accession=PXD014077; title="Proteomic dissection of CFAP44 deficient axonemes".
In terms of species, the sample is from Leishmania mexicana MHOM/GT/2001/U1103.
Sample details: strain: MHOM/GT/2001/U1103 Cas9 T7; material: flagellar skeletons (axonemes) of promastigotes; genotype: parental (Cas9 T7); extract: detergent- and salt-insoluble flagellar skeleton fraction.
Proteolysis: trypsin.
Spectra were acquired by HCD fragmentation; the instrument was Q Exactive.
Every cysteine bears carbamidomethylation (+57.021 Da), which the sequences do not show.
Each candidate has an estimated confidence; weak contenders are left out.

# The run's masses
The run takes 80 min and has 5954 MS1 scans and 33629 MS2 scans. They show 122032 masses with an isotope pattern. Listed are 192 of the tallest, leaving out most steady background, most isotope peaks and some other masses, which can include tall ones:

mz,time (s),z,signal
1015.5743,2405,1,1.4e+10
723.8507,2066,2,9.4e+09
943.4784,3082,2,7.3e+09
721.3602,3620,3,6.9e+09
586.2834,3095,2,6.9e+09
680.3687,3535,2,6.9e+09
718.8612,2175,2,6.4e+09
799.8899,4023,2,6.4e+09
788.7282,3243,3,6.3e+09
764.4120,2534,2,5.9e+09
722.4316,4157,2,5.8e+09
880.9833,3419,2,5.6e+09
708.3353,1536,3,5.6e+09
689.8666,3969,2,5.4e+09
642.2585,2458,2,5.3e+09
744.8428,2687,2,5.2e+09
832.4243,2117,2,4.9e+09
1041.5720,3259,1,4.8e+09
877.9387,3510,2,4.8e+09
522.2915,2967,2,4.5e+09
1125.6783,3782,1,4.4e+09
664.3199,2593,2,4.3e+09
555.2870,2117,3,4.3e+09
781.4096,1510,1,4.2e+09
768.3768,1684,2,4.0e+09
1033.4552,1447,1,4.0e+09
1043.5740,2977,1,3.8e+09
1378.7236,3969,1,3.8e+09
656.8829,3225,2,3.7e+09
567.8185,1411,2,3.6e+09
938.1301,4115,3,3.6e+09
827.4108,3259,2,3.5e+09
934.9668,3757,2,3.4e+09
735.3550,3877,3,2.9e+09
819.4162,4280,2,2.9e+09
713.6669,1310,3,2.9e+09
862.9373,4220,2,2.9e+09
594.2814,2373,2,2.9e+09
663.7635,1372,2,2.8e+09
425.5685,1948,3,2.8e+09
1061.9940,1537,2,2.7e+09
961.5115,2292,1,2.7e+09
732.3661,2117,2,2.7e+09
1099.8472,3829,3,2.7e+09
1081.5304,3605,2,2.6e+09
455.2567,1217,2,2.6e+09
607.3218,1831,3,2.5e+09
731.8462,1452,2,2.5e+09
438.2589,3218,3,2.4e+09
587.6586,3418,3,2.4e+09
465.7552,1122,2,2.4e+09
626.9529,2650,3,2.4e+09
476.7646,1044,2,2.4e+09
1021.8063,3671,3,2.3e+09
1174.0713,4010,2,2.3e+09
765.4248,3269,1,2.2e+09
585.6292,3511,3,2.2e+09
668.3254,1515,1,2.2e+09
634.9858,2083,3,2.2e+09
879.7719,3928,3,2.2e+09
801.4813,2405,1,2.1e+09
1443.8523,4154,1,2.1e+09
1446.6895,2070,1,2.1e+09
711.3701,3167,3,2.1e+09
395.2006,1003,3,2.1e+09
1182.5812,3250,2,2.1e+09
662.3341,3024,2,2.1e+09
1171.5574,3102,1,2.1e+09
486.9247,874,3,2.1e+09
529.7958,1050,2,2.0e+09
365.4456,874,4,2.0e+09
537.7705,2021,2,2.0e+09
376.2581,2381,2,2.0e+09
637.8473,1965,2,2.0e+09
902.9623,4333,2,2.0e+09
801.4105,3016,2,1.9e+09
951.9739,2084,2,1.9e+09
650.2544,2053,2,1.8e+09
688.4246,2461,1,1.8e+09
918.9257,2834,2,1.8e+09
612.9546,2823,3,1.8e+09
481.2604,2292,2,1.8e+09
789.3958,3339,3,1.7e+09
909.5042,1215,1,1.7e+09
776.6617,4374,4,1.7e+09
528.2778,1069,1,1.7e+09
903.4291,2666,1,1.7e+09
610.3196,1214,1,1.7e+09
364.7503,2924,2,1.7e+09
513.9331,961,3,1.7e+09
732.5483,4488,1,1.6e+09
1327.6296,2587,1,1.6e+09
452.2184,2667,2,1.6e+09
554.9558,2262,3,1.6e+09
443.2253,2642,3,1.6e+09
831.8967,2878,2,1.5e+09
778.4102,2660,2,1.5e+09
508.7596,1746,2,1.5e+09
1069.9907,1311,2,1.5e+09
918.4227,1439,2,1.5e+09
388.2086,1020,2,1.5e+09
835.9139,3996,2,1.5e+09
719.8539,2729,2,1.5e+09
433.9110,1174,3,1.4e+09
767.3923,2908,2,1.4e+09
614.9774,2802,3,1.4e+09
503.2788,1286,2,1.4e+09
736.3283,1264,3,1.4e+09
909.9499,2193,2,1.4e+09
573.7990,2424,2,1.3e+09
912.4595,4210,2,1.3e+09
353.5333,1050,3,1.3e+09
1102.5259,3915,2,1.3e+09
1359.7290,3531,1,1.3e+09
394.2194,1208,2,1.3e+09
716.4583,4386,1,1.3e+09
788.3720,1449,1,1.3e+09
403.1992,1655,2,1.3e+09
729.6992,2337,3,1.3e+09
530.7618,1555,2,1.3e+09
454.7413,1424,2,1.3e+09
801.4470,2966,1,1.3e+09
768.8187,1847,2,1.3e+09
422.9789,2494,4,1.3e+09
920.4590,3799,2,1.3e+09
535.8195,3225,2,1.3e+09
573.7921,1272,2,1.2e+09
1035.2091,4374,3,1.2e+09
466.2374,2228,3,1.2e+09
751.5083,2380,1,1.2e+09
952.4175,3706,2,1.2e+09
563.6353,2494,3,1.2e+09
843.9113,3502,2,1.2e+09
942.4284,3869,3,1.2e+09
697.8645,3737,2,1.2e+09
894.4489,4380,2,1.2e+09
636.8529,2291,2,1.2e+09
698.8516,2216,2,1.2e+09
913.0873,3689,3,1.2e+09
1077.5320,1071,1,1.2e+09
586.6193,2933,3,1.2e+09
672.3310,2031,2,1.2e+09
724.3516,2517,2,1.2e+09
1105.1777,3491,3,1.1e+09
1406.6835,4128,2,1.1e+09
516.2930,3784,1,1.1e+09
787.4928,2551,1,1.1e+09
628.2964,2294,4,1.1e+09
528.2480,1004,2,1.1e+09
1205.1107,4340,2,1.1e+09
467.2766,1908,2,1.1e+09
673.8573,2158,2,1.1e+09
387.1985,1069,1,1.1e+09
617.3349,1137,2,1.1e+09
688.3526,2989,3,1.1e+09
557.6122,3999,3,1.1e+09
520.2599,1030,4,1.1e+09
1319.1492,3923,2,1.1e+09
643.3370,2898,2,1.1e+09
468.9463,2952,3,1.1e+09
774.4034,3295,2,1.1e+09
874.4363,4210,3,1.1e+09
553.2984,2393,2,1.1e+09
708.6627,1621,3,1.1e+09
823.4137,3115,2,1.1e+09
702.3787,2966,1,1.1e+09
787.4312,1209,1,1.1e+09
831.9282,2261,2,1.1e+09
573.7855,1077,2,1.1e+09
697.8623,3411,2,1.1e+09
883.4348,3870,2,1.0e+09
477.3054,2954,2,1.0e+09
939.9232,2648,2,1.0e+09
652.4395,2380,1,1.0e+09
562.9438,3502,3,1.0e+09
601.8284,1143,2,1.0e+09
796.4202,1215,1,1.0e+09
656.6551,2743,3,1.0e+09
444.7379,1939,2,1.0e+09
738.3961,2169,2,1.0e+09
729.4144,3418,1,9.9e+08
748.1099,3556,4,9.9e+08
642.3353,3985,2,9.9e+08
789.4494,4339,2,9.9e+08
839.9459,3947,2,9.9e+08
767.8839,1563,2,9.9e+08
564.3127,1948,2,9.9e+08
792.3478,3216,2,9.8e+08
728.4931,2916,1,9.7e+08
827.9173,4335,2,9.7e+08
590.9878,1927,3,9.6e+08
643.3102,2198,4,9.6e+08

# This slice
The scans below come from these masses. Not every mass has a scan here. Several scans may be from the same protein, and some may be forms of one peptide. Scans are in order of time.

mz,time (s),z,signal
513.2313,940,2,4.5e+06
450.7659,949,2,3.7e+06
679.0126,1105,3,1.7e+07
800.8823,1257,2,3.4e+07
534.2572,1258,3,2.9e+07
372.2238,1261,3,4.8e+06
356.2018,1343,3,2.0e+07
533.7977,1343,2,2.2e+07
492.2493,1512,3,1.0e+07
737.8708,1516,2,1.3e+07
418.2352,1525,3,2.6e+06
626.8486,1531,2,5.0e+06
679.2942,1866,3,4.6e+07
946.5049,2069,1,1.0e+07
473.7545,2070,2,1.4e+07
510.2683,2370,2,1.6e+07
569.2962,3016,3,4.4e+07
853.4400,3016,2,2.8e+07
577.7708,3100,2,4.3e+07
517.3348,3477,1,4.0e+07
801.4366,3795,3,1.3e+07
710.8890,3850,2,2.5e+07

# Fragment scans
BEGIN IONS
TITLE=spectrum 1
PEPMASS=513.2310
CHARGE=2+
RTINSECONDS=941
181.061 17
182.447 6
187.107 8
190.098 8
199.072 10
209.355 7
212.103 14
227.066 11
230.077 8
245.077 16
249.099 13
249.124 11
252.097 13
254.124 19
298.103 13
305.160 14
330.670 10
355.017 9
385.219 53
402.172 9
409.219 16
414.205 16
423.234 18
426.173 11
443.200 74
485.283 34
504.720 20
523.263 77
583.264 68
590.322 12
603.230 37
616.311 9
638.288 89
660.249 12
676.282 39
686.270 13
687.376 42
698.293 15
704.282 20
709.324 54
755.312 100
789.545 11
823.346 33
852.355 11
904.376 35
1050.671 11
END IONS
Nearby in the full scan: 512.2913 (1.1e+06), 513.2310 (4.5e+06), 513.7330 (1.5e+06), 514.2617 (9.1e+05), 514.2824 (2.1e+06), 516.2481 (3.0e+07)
Match: NRGDCTFR (confidence 99%)
Peaks accounted for:
- 423.234: y3+
- 583.264: y4+
- 698.293: y5+
- 755.312: y6+
- 443.200: b4+
- 603.230: b5+
- 704.282: b6+
- 426.173: b7++
- 305.160: y2-NH3+
- 254.124: b2-NH3+
- 686.270: b6-H2O+
- 676.282: a6+
- 504.720: precursor-NH3++

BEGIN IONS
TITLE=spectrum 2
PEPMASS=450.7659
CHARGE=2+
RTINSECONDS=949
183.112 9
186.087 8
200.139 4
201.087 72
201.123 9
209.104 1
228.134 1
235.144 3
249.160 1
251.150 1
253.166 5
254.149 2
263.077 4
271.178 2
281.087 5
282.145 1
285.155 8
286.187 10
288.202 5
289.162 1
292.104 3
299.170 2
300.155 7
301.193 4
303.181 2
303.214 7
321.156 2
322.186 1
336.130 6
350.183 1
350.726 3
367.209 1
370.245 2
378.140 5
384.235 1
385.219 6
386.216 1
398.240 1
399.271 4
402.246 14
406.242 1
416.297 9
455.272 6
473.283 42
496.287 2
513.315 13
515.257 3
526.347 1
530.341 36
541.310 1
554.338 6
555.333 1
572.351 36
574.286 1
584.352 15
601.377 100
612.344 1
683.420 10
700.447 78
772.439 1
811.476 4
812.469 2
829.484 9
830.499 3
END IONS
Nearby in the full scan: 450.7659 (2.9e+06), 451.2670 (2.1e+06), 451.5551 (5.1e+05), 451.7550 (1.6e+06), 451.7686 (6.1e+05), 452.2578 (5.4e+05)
Match: AEVANIRK (confidence 99%)
Peaks accounted for:
- 303.214: y2+
- 416.297: y3+
- 530.341: y4+
- 601.377: y5+
- 301.193: y5++
- 700.447: y6+
- 350.726: y6++
- 829.484: y7+
- 201.087: b2+
- 300.155: b3+
- 286.187: y2-NH3+
- 399.271: y3-NH3+
- 513.315: y4-NH3+
- 584.352: y5-NH3+
- 683.420: y6-NH3+
- 811.476: y7-H2O+
- 812.469: y7-NH3+
- 406.242: y7-H2O++
- 282.145: b3-H2O+
- 186.087: internal AN
- 200.139: internal NI-CO
- 228.134: internal NI
- 285.155: internal VAN
- 299.170: internal ANI
- 384.235: internal NIR
- 398.240: internal VANI
- 455.272: internal ANIR

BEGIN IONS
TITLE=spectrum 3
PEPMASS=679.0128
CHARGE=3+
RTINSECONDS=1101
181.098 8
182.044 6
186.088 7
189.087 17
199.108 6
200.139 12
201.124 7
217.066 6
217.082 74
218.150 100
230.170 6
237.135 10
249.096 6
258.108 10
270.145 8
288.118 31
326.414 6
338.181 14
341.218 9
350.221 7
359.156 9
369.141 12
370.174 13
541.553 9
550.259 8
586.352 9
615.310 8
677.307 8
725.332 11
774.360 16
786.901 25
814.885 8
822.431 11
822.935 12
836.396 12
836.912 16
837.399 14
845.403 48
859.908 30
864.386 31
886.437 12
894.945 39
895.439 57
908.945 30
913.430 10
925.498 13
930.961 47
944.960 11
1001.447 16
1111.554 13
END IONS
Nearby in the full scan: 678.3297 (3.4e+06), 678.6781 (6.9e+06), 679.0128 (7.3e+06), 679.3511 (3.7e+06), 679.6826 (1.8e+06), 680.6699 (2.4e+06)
Match: TDAAYRGEHQYRPTAVAK via the M+1 peak (confidence 85%)
Peaks accounted for:
- 218.150: y2+
- 586.352: y6+
- 217.082: b2+
- 288.118: b3+
- 359.156: b4+
- 864.386: b8+
- 1001.447: b9+
- 908.945: b16++
- 200.139: y2-H2O+
- 201.124: y2-NH3+
- 814.885: b14-H2O++
- 189.087: a2+
- 836.396: a8+
- 258.108: internal DAA
- 270.145: internal PTA
- 837.399: a8+ iso1

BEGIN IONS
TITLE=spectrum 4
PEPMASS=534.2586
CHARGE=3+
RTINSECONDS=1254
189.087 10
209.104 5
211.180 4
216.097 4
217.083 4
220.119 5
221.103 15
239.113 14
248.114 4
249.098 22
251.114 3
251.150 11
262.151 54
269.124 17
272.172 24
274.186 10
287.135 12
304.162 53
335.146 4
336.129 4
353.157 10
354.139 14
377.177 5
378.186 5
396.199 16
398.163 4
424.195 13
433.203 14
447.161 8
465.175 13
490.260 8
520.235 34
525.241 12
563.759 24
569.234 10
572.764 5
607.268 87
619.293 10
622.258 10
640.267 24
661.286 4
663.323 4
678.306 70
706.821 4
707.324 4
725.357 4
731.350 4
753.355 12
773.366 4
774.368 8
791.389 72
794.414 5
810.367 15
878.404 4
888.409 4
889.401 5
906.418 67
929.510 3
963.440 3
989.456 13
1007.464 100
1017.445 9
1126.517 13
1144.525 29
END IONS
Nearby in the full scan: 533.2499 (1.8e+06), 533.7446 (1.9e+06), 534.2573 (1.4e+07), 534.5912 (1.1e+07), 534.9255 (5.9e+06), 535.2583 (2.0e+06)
Match: GIASQHTDLASSEER (confidence 99%)
Peaks accounted for:
- 304.162: y2+
- 433.203: y3+
- 520.235: y4+
- 607.268: y5+
- 678.306: y6+
- 791.389: y7+
- 396.199: y7++
- 906.418: y8+
- 1007.464: y9+
- 1144.525: y10+
- 572.764: y10++
- 810.367: b8+
- 287.135: y2-NH3+
- 774.368: y7-NH3+
- 888.409: y8-H2O+
- 989.456: y9-H2O+
- 1126.517: y10-H2O+
- 563.759: y10-H2O++
- 706.821: y13-H2O++
- 189.087: internal TD-CO
- 216.097: internal SQ
- 217.083: internal TD
- 221.103: internal HT-H2O
- 239.113: internal HT
- 335.146: internal SQH-H2O
- 336.129: internal HTD-H2O
- 353.157: internal SQH
- 354.139: internal HTD
- 424.195: internal ASQH
- 707.324: y13-H2O++ iso1

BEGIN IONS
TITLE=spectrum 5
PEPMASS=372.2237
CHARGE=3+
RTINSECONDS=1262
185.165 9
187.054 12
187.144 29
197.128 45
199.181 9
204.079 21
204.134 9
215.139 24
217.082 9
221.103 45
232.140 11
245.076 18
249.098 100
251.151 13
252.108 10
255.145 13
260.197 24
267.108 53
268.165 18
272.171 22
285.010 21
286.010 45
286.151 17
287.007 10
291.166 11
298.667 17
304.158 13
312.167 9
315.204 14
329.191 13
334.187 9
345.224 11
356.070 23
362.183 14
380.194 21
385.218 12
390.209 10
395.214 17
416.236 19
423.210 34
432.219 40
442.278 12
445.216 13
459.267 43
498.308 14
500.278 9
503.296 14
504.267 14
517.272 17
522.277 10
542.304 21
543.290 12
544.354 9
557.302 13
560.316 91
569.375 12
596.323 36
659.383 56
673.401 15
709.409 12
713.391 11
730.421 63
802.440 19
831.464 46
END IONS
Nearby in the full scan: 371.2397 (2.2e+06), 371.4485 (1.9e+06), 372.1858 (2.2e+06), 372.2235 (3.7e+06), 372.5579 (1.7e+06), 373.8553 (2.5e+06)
Match: AVLTAVKQER (confidence 99%)
Peaks accounted for:
- 304.158: y2+
- 432.219: y3+
- 560.316: y4+
- 659.383: y5+
- 730.421: y6+
- 831.464: y7+
- 416.236: y7++
- 286.151: y2-H2O+
- 542.304: y4-H2O+
- 543.290: y4-NH3+
- 713.391: y6-NH3+

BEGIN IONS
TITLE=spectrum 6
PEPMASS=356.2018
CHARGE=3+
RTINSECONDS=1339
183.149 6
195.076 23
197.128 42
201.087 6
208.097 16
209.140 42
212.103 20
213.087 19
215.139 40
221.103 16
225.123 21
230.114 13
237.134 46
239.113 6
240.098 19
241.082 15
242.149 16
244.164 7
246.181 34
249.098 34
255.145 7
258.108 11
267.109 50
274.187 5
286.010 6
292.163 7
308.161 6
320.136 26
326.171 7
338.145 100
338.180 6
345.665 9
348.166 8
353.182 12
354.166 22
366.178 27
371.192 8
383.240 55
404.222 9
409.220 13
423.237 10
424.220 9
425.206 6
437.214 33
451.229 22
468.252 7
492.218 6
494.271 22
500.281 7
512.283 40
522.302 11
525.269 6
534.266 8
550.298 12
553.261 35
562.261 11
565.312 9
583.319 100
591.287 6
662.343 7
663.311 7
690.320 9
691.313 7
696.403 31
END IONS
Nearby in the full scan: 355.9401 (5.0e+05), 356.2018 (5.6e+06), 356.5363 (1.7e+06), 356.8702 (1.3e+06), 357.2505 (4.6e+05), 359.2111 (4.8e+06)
Match: LQELAEHVK (confidence 99%)
Peaks accounted for:
- 246.181: y2+
- 383.240: y3+
- 512.283: y4+
- 583.319: y5+
- 292.163: y5++
- 696.403: y6+
- 242.149: b2+
- 371.192: b3+
- 494.271: y4-H2O+
- 565.312: y5-H2O+
- 404.222: y7-H2O++
- 468.252: y8-H2O++
- 225.123: b2-NH3+
- 353.182: b3-H2O+
- 354.166: b3-NH3+
- 320.136: internal AEH-H2O
- 338.145: internal AEH
- 348.166: internal EHV-H2O
- 366.178: internal EHV
- 437.214: internal AEHV
- 451.229: internal LAEH

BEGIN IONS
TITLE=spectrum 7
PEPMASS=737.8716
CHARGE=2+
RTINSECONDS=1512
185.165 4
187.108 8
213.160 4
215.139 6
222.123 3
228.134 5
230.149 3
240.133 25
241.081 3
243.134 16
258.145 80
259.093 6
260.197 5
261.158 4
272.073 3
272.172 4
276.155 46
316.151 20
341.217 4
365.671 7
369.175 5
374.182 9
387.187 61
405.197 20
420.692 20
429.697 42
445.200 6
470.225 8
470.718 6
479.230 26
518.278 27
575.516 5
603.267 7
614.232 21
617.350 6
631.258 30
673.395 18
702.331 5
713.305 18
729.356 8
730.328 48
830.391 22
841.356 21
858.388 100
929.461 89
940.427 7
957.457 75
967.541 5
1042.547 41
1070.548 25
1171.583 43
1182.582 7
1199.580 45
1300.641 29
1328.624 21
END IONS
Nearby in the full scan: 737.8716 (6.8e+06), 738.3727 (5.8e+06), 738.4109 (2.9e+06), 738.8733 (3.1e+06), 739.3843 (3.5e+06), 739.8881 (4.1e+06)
Match: QCRGEVQVLEEK (confidence 99%)
Peaks accounted for:
- 276.155: y2+
- 405.197: y3+
- 518.278: y4+
- 617.350: y5+
- 445.200: b3+
- 631.258: b5+
- 730.328: b6+
- 365.671: b6++
- 858.388: b7+
- 429.697: b7++
- 957.457: b8+
- 479.230: b8++
- 1070.548: b9+
- 1199.580: b10+
- 1328.624: b11+
- 258.145: y2-H2O+
- 387.187: y3-H2O+
- 272.073: b2-NH3+
- 614.232: b5-NH3+
- 713.305: b6-NH3+
- 841.356: b7-NH3+
- 420.692: b7-H2O++
- 940.427: b8-NH3+
- 470.225: b8-H2O++
- 470.718: b8-NH3++
- 603.267: a5+
- 702.331: a6+
- 830.391: a7+
- 929.461: a8+
- 1042.547: a9+
- 1171.583: a10+
- 729.356: precursor-NH3++
- 185.165: internal VL-CO
- 213.160: internal VL
- 215.139: internal LE-CO
- 228.134: internal VQ
- 241.081: internal EE-H2O
- 243.134: internal LE
- 259.093: internal EE
- 341.217: internal QVL

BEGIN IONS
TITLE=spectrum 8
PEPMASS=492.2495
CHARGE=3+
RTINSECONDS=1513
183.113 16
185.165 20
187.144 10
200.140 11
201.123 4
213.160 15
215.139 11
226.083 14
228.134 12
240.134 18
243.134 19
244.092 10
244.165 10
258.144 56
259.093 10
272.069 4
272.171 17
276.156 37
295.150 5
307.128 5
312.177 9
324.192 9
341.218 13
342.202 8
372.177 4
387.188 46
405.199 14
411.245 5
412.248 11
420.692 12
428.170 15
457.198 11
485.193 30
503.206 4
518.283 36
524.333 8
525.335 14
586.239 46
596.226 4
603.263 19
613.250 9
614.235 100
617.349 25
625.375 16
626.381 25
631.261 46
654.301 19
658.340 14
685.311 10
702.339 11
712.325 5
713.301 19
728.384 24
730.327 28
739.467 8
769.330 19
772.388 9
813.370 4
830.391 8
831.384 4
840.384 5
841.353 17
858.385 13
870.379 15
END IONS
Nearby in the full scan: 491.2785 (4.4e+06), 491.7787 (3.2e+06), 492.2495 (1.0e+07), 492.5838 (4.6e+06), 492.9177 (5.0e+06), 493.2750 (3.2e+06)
The same neutral mass as scan 7, in a different charge state and at about the same time. The peaks in common include scan 7's b5+, b6+, b7+, y2+, y3+, y4+ and y5+.
Match: QCRGEVQVLEEK (confidence 99%)
Peaks accounted for:
- 276.156: y2+
- 405.199: y3+
- 518.283: y4+
- 617.349: y5+
- 631.261: b5+
- 730.327: b6+
- 858.385: b7+
- 258.144: y2-H2O+
- 387.188: y3-H2O+
- 728.384: y6-NH3+
- 272.069: b2-NH3+
- 428.170: b3-NH3+
- 485.193: b4-NH3+
- 613.250: b5-H2O+
- 614.235: b5-NH3+
- 307.128: b5-H2O++
- 712.325: b6-H2O+
- 713.301: b6-NH3+
- 840.384: b7-H2O+
- 841.353: b7-NH3+
- 420.692: b7-H2O++
- 603.263: a5+
- 702.339: a6+
- 830.391: a7+
- 185.165: internal VL-CO
- 200.140: internal VQ-CO
- 213.160: internal VL
- 215.139: internal LE-CO
- 228.134: internal VQ
- 243.134: internal LE
- 259.093: internal EE
- 324.192: internal VLE-H2O
- 341.218: internal QVL
- 342.202: internal VLE
- 372.177: internal LEE
- 503.206: internal CRGE

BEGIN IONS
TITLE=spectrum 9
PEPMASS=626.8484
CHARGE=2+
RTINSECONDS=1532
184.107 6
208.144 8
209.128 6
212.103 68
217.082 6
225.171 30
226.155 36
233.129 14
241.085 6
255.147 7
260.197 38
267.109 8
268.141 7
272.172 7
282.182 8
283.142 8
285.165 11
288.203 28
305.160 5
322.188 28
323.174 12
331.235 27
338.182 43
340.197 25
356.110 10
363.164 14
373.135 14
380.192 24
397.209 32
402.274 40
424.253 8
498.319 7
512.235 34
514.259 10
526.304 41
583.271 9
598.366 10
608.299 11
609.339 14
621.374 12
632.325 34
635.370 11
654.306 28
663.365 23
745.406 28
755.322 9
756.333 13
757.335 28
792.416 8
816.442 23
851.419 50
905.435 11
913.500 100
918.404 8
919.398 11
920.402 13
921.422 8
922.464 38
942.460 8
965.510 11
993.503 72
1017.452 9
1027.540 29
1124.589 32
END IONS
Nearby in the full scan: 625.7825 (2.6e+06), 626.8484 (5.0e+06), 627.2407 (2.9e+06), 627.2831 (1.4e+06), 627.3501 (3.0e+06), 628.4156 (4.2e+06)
Match: KPNPAIDDAALK (confidence 99%)
Peaks accounted for:
- 260.197: y2+
- 331.235: y3+
- 402.274: y4+
- 632.325: y6+
- 745.406: y7+
- 816.442: y8+
- 913.500: y9+
- 1027.540: y10+
- 1124.589: y11+
- 226.155: b2+
- 340.197: b3+
- 621.374: b6+
- 851.419: b8+
- 922.464: b9+
- 993.503: b10+
- 208.144: b2-H2O+
- 209.128: b2-NH3+
- 322.188: b3-H2O+
- 323.174: b3-NH3+
- 905.435: b9-NH3+
- 965.510: a10+
- 184.107: internal PN-CO
- 212.103: internal PN
- 282.182: internal PAI
- 283.142: internal NPA
- 373.135: internal DDAA
- 380.192: internal PNPA
- 397.209: internal PAID
- 512.235: internal PAIDD
- 583.271: internal PAIDDA

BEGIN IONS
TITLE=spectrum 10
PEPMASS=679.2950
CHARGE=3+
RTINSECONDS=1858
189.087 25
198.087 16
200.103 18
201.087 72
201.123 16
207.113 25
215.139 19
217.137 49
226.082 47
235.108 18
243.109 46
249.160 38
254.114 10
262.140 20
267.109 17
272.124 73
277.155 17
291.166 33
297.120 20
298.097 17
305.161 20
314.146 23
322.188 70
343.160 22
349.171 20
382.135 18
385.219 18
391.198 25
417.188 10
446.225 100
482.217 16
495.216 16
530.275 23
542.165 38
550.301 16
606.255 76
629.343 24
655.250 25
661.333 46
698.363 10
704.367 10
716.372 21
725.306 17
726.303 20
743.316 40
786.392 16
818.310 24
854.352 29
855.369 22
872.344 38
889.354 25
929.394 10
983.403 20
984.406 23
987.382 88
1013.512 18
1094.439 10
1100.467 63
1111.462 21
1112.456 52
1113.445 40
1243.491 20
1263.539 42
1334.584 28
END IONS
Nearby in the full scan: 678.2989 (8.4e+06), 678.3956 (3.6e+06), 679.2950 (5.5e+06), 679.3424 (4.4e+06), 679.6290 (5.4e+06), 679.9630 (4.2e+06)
Match: STNQAAEAYIDEHCPSDK (confidence 99%)
Peaks accounted for:
- 262.140: y2+
- 349.171: y3+
- 446.225: y4+
- 606.255: y5+
- 743.316: y6+
- 872.344: y7+
- 987.382: y8+
- 1100.467: y9+
- 1263.539: y10+
- 1334.584: y11+
- 189.087: b2+
- 725.306: y6-H2O+
- 854.352: y7-H2O+
- 254.114: internal AAE-H2O
- 272.124: internal AAE
- 314.146: internal NQA
- 343.160: internal AAEA
- 382.135: internal DEH
- 495.216: internal IDEH
- 542.165: internal DEHC

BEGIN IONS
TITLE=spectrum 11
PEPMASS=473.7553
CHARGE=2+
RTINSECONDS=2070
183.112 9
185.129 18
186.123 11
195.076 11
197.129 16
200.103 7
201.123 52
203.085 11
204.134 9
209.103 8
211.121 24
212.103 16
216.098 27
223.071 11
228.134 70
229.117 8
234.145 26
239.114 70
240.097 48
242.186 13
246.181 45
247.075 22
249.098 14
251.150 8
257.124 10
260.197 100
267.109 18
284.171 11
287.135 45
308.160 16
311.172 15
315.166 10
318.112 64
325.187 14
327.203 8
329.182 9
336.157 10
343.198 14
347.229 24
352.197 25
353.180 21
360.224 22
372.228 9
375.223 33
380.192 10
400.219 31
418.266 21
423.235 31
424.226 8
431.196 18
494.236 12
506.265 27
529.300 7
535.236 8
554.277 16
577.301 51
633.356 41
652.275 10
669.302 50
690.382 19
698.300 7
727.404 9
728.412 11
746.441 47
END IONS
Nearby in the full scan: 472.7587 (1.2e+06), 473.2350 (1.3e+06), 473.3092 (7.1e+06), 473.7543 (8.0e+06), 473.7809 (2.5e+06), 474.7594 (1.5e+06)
Match: QQIAMDLK (confidence 99%)
Peaks accounted for:
- 260.197: y2+
- 375.223: y3+
- 506.265: y4+
- 577.301: y5+
- 690.382: y6+
- 257.124: b2+
- 242.186: y2-H2O+
- 239.114: b2-H2O+
- 240.097: b2-NH3+
- 352.197: b3-H2O+
- 353.180: b3-NH3+
- 423.235: b4-H2O+
- 554.277: b5-H2O+
- 669.302: b6-H2O+
- 318.112: internal AMD
- 431.196: internal IAMD

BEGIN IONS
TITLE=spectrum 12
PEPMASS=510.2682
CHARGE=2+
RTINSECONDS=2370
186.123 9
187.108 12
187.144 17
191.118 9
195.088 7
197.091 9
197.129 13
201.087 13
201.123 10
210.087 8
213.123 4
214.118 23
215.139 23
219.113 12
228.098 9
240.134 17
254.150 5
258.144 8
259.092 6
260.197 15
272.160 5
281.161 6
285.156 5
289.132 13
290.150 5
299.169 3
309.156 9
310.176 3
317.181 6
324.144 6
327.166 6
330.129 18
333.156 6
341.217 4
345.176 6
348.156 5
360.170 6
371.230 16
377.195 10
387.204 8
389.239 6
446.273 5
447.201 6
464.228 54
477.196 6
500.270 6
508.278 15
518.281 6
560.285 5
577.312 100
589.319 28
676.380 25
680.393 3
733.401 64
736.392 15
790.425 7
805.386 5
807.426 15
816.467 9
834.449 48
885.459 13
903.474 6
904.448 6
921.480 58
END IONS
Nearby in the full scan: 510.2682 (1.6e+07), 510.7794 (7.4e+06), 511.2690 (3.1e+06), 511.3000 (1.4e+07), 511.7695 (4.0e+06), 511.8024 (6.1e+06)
Match: QSAVGSLAMR (confidence 35%) or QSAGVSLAMR (confidence 5%)
Peaks accounted for (first sequence):
- 377.195: y3+
- 577.312: y5+
- 733.401: y7+
- 289.132: y2-NH3+
- 360.170: y3-NH3+
- 560.285: y5-NH3+
- 309.156: y6-NH3++
- 240.134: internal SAV-H2O
- 254.150: internal SLA-H2O
- 258.144: internal SAV
- 272.160: internal SLA
Another precursor seems to contribute: VSTGVLSAMR, charge 2, m/z 510.78; its peaks: b2+ 187.108, b4+ 345.176, y4+ 464.228, y6+ 676.380, y8+ 834.449, y9+ 921.480

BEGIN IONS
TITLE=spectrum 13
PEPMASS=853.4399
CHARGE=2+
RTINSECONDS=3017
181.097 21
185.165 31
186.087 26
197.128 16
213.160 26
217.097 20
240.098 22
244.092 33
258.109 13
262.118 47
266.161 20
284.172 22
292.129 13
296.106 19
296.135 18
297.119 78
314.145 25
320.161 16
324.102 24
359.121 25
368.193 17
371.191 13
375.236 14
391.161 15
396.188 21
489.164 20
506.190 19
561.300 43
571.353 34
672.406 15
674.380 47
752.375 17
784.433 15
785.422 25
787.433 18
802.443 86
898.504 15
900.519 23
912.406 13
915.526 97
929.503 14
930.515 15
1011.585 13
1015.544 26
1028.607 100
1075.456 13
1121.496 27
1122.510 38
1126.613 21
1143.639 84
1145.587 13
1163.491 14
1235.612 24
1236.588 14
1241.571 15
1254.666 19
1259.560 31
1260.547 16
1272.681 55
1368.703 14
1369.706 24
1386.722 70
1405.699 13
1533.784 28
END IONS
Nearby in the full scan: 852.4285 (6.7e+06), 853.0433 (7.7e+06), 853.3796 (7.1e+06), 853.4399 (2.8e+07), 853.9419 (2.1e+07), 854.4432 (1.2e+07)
Match: TAFNEDLLQLREEK (confidence 99%)
Peaks accounted for:
- 561.300: y4+
- 674.380: y5+
- 802.443: y6+
- 915.526: y7+
- 1028.607: y8+
- 1143.639: y9+
- 1272.681: y10+
- 1386.722: y11+
- 1533.784: y12+
- 320.161: b3+
- 1145.587: b10+
- 784.433: y6-H2O+
- 785.422: y6-NH3+
- 898.504: y7-NH3+
- 1011.585: y8-NH3+
- 1126.613: y9-NH3+
- 1254.666: y10-H2O+
- 1368.703: y11-H2O+
- 1369.706: y11-NH3+
- 244.092: internal NE
- 262.118: internal FN
- 359.121: internal NED
- 391.161: internal FNE
- 506.190: internal FNED

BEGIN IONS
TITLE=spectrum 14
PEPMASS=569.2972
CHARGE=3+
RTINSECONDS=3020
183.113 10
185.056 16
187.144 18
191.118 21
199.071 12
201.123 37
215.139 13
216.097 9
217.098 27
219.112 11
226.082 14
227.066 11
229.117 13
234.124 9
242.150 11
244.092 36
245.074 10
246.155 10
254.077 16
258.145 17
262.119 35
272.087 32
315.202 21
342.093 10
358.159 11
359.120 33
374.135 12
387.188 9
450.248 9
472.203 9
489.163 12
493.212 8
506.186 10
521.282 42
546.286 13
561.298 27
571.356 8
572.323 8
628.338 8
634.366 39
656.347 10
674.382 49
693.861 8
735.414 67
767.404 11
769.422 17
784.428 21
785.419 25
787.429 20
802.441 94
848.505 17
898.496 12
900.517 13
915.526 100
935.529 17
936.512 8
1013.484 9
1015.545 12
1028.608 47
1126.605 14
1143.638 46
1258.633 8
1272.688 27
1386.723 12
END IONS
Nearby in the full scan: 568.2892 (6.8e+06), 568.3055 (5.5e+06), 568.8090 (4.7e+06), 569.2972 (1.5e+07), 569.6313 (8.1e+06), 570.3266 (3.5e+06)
The same neutral mass as scan 13, in a different charge state and at about the same time. Recurring here: that scan's y4+, y5+, y6+, y7+, y8+, y9+, y10+ and y11+.
Match: TAFNEDLLQLREEK (confidence 99%)
Peaks accounted for:
- 561.298: y4+
- 674.382: y5+
- 802.441: y6+
- 915.526: y7+
- 1028.608: y8+
- 1143.638: y9+
- 572.323: y9++
- 1272.688: y10+
- 1386.723: y11+
- 693.861: y11++
- 767.404: y12++
- 258.145: y2-H2O+
- 387.188: y3-H2O+
- 784.428: y6-H2O+
- 785.419: y6-NH3+
- 898.496: y7-NH3+
- 1126.605: y9-NH3+
- 628.338: y10-NH3++
- 191.118: internal AF-CO
- 201.123: internal DL-CO
- 216.097: internal NE-CO
- 219.112: internal AF
- 226.082: internal NE-H2O
- 227.066: internal ED-H2O
- 229.117: internal DL
- 234.124: internal FN-CO
- 242.150: internal LQ
- 244.092: internal NE
- 245.074: internal ED
- 262.119: internal FN
- 358.159: internal EDL
- 359.120: internal NED
- 472.203: internal NEDL
- 506.186: internal FNED

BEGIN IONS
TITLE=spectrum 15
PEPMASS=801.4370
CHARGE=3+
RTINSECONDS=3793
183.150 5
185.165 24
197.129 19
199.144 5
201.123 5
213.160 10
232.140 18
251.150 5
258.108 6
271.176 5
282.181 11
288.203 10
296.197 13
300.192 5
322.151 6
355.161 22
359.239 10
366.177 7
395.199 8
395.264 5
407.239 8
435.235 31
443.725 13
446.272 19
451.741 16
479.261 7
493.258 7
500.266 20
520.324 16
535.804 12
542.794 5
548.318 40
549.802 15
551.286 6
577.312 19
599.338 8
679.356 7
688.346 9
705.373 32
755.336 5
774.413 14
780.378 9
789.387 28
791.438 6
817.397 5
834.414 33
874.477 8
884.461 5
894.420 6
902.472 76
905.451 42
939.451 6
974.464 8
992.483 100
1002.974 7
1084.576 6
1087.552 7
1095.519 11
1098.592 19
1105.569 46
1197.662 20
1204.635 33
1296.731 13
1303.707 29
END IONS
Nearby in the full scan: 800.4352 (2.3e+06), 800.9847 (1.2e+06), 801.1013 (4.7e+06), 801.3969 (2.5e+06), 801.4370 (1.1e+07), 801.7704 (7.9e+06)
Match: LPSHLPEQPVVVISAEQMSALR via the M+1 peak (confidence 99%)
Peaks accounted for:
- 288.203: y2+
- 359.239: y3+
- 446.272: y4+
- 577.312: y5+
- 705.373: y6+
- 834.414: y7+
- 905.451: y8+
- 992.483: y9+
- 1105.569: y10+
- 1204.635: y11+
- 1303.707: y12+
- 435.235: b4+
- 548.318: b5+
- 774.413: b7+
- 902.472: b8+
- 451.741: b8++
- 500.266: b9++
- 1098.592: b10+
- 549.802: b10++
- 1197.662: b11+
- 599.338: b11++
- 1296.731: b12+
- 271.176: y2-NH3+
- 688.346: y6-NH3+
- 974.464: y9-H2O+
- 1087.552: y10-H2O+
- 884.461: b8-H2O+
- 183.150: a2+
- 407.239: a4+
- 520.324: a5+
- 874.477: a8+
- 185.165: internal VI-CO
- 197.129: internal PV
- 199.144: internal VV
- 201.123: internal IS
- 213.160: internal VI
- 251.150: internal HL
- 258.108: internal EQ
- 282.181: internal VIS-H2O
- 296.197: internal PVV
- 300.192: internal VIS
- 322.151: internal PSH
- 355.161: internal PEQ
- 395.264: internal PVVV
- 551.286: internal PEQPV

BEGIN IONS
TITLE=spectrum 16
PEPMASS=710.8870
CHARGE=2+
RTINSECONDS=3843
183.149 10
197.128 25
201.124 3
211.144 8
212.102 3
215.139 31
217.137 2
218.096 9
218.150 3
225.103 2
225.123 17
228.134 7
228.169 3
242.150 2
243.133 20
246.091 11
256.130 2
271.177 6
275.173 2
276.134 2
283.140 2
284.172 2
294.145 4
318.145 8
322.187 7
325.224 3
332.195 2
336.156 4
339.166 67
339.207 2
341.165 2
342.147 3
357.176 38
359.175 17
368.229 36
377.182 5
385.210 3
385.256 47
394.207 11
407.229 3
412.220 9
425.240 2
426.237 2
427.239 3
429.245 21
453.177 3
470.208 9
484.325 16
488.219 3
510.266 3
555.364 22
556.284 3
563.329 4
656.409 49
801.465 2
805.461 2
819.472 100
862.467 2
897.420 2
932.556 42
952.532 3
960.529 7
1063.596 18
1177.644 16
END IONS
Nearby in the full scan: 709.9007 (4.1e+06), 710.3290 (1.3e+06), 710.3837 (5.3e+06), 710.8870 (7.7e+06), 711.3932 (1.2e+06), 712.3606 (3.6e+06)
Match: ELNMLYTAVPLR via the M+1 peak (confidence 99%)
Peaks accounted for:
- 385.256: y3+
- 484.325: y4+
- 555.364: y5+
- 656.409: y6+
- 819.472: y7+
- 932.556: y8+
- 1063.596: y9+
- 1177.644: y10+
- 243.133: b2+
- 357.176: b3+
- 488.219: b4+
- 271.177: y2-NH3+
- 368.229: y3-NH3+
- 801.465: y7-H2O+
- 225.123: b2-H2O+
- 339.166: b3-H2O+
- 470.208: b4-H2O+
- 215.139: a2+
- 183.149: internal PL-CO
- 197.128: internal VP
- 211.144: internal PL
- 218.096: internal NM-CO
- 228.134: internal LN
- 246.091: internal NM
- 318.145: internal YTA-H2O
- 336.156: internal YTA
- 359.175: internal LNM

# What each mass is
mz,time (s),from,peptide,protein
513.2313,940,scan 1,NRGDCTFR,Uncharacterized protein (E9APZ1)
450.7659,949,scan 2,AEVANIRK,Uncharacterized protein (E9APZ1)
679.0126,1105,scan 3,TDAAYRGEHQYRPTAVAK via the M+1 peak,Uncharacterized protein (E9APZ1)
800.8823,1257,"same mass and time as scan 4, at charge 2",GIASQHTDLASSEER,Uncharacterized protein (E9APZ1)
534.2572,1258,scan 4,GIASQHTDLASSEER,Uncharacterized protein (E9APZ1)
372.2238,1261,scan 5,AVLTAVKQER,Uncharacterized protein (E9APZ1)
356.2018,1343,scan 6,LQELAEHVK,Uncharacterized protein (E9APZ1)
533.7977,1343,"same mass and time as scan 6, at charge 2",LQELAEHVK,Uncharacterized protein (E9APZ1)
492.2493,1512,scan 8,QCRGEVQVLEEK,Uncharacterized protein (E9APZ1)
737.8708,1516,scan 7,QCRGEVQVLEEK,Uncharacterized protein (E9APZ1)
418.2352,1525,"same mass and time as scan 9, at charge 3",KPNPAIDDAALK,Uncharacterized protein (E9APZ1)
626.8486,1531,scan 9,KPNPAIDDAALK,Uncharacterized protein (E9APZ1)
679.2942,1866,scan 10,STNQAAEAYIDEHCPSDK,Uncharacterized protein (E9APZ1)
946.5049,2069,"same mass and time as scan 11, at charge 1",QQIAMDLK,Uncharacterized protein (E9APZ1)
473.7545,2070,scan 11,QQIAMDLK,Uncharacterized protein (E9APZ1)
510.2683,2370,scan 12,QSAVGSLAMR (only a guess),"Uncharacterized protein (E9APZ1), if the peptide is right"
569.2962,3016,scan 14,TAFNEDLLQLREEK,Uncharacterized protein (E9APZ1)
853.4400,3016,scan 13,TAFNEDLLQLREEK,Uncharacterized protein (E9APZ1)
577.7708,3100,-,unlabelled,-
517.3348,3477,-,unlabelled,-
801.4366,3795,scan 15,LPSHLPEQPVVVISAEQMSALR via the M+1 peak,Uncharacterized protein (E9APZ1)
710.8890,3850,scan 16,ELNMLYTAVPLR via the M+1 peak,Uncharacterized protein (E9APZ1)

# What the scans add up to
- Scans 1, 2, 3, 4, 5, 6, 7, 8, 9, 10, 11, 13, 14, 15 and 16: 13 peptides of Uncharacterized protein (LMXM_14_1430, E9APZ1). These scans cover residues 1044-1089, 1105-1118, 1347-1356, 1362-1376, 1386-1403, 1479-1486, 1495-1515, 1519-1530 and 1543-1564 of its 1754 residues. Scan 12 may belong here too.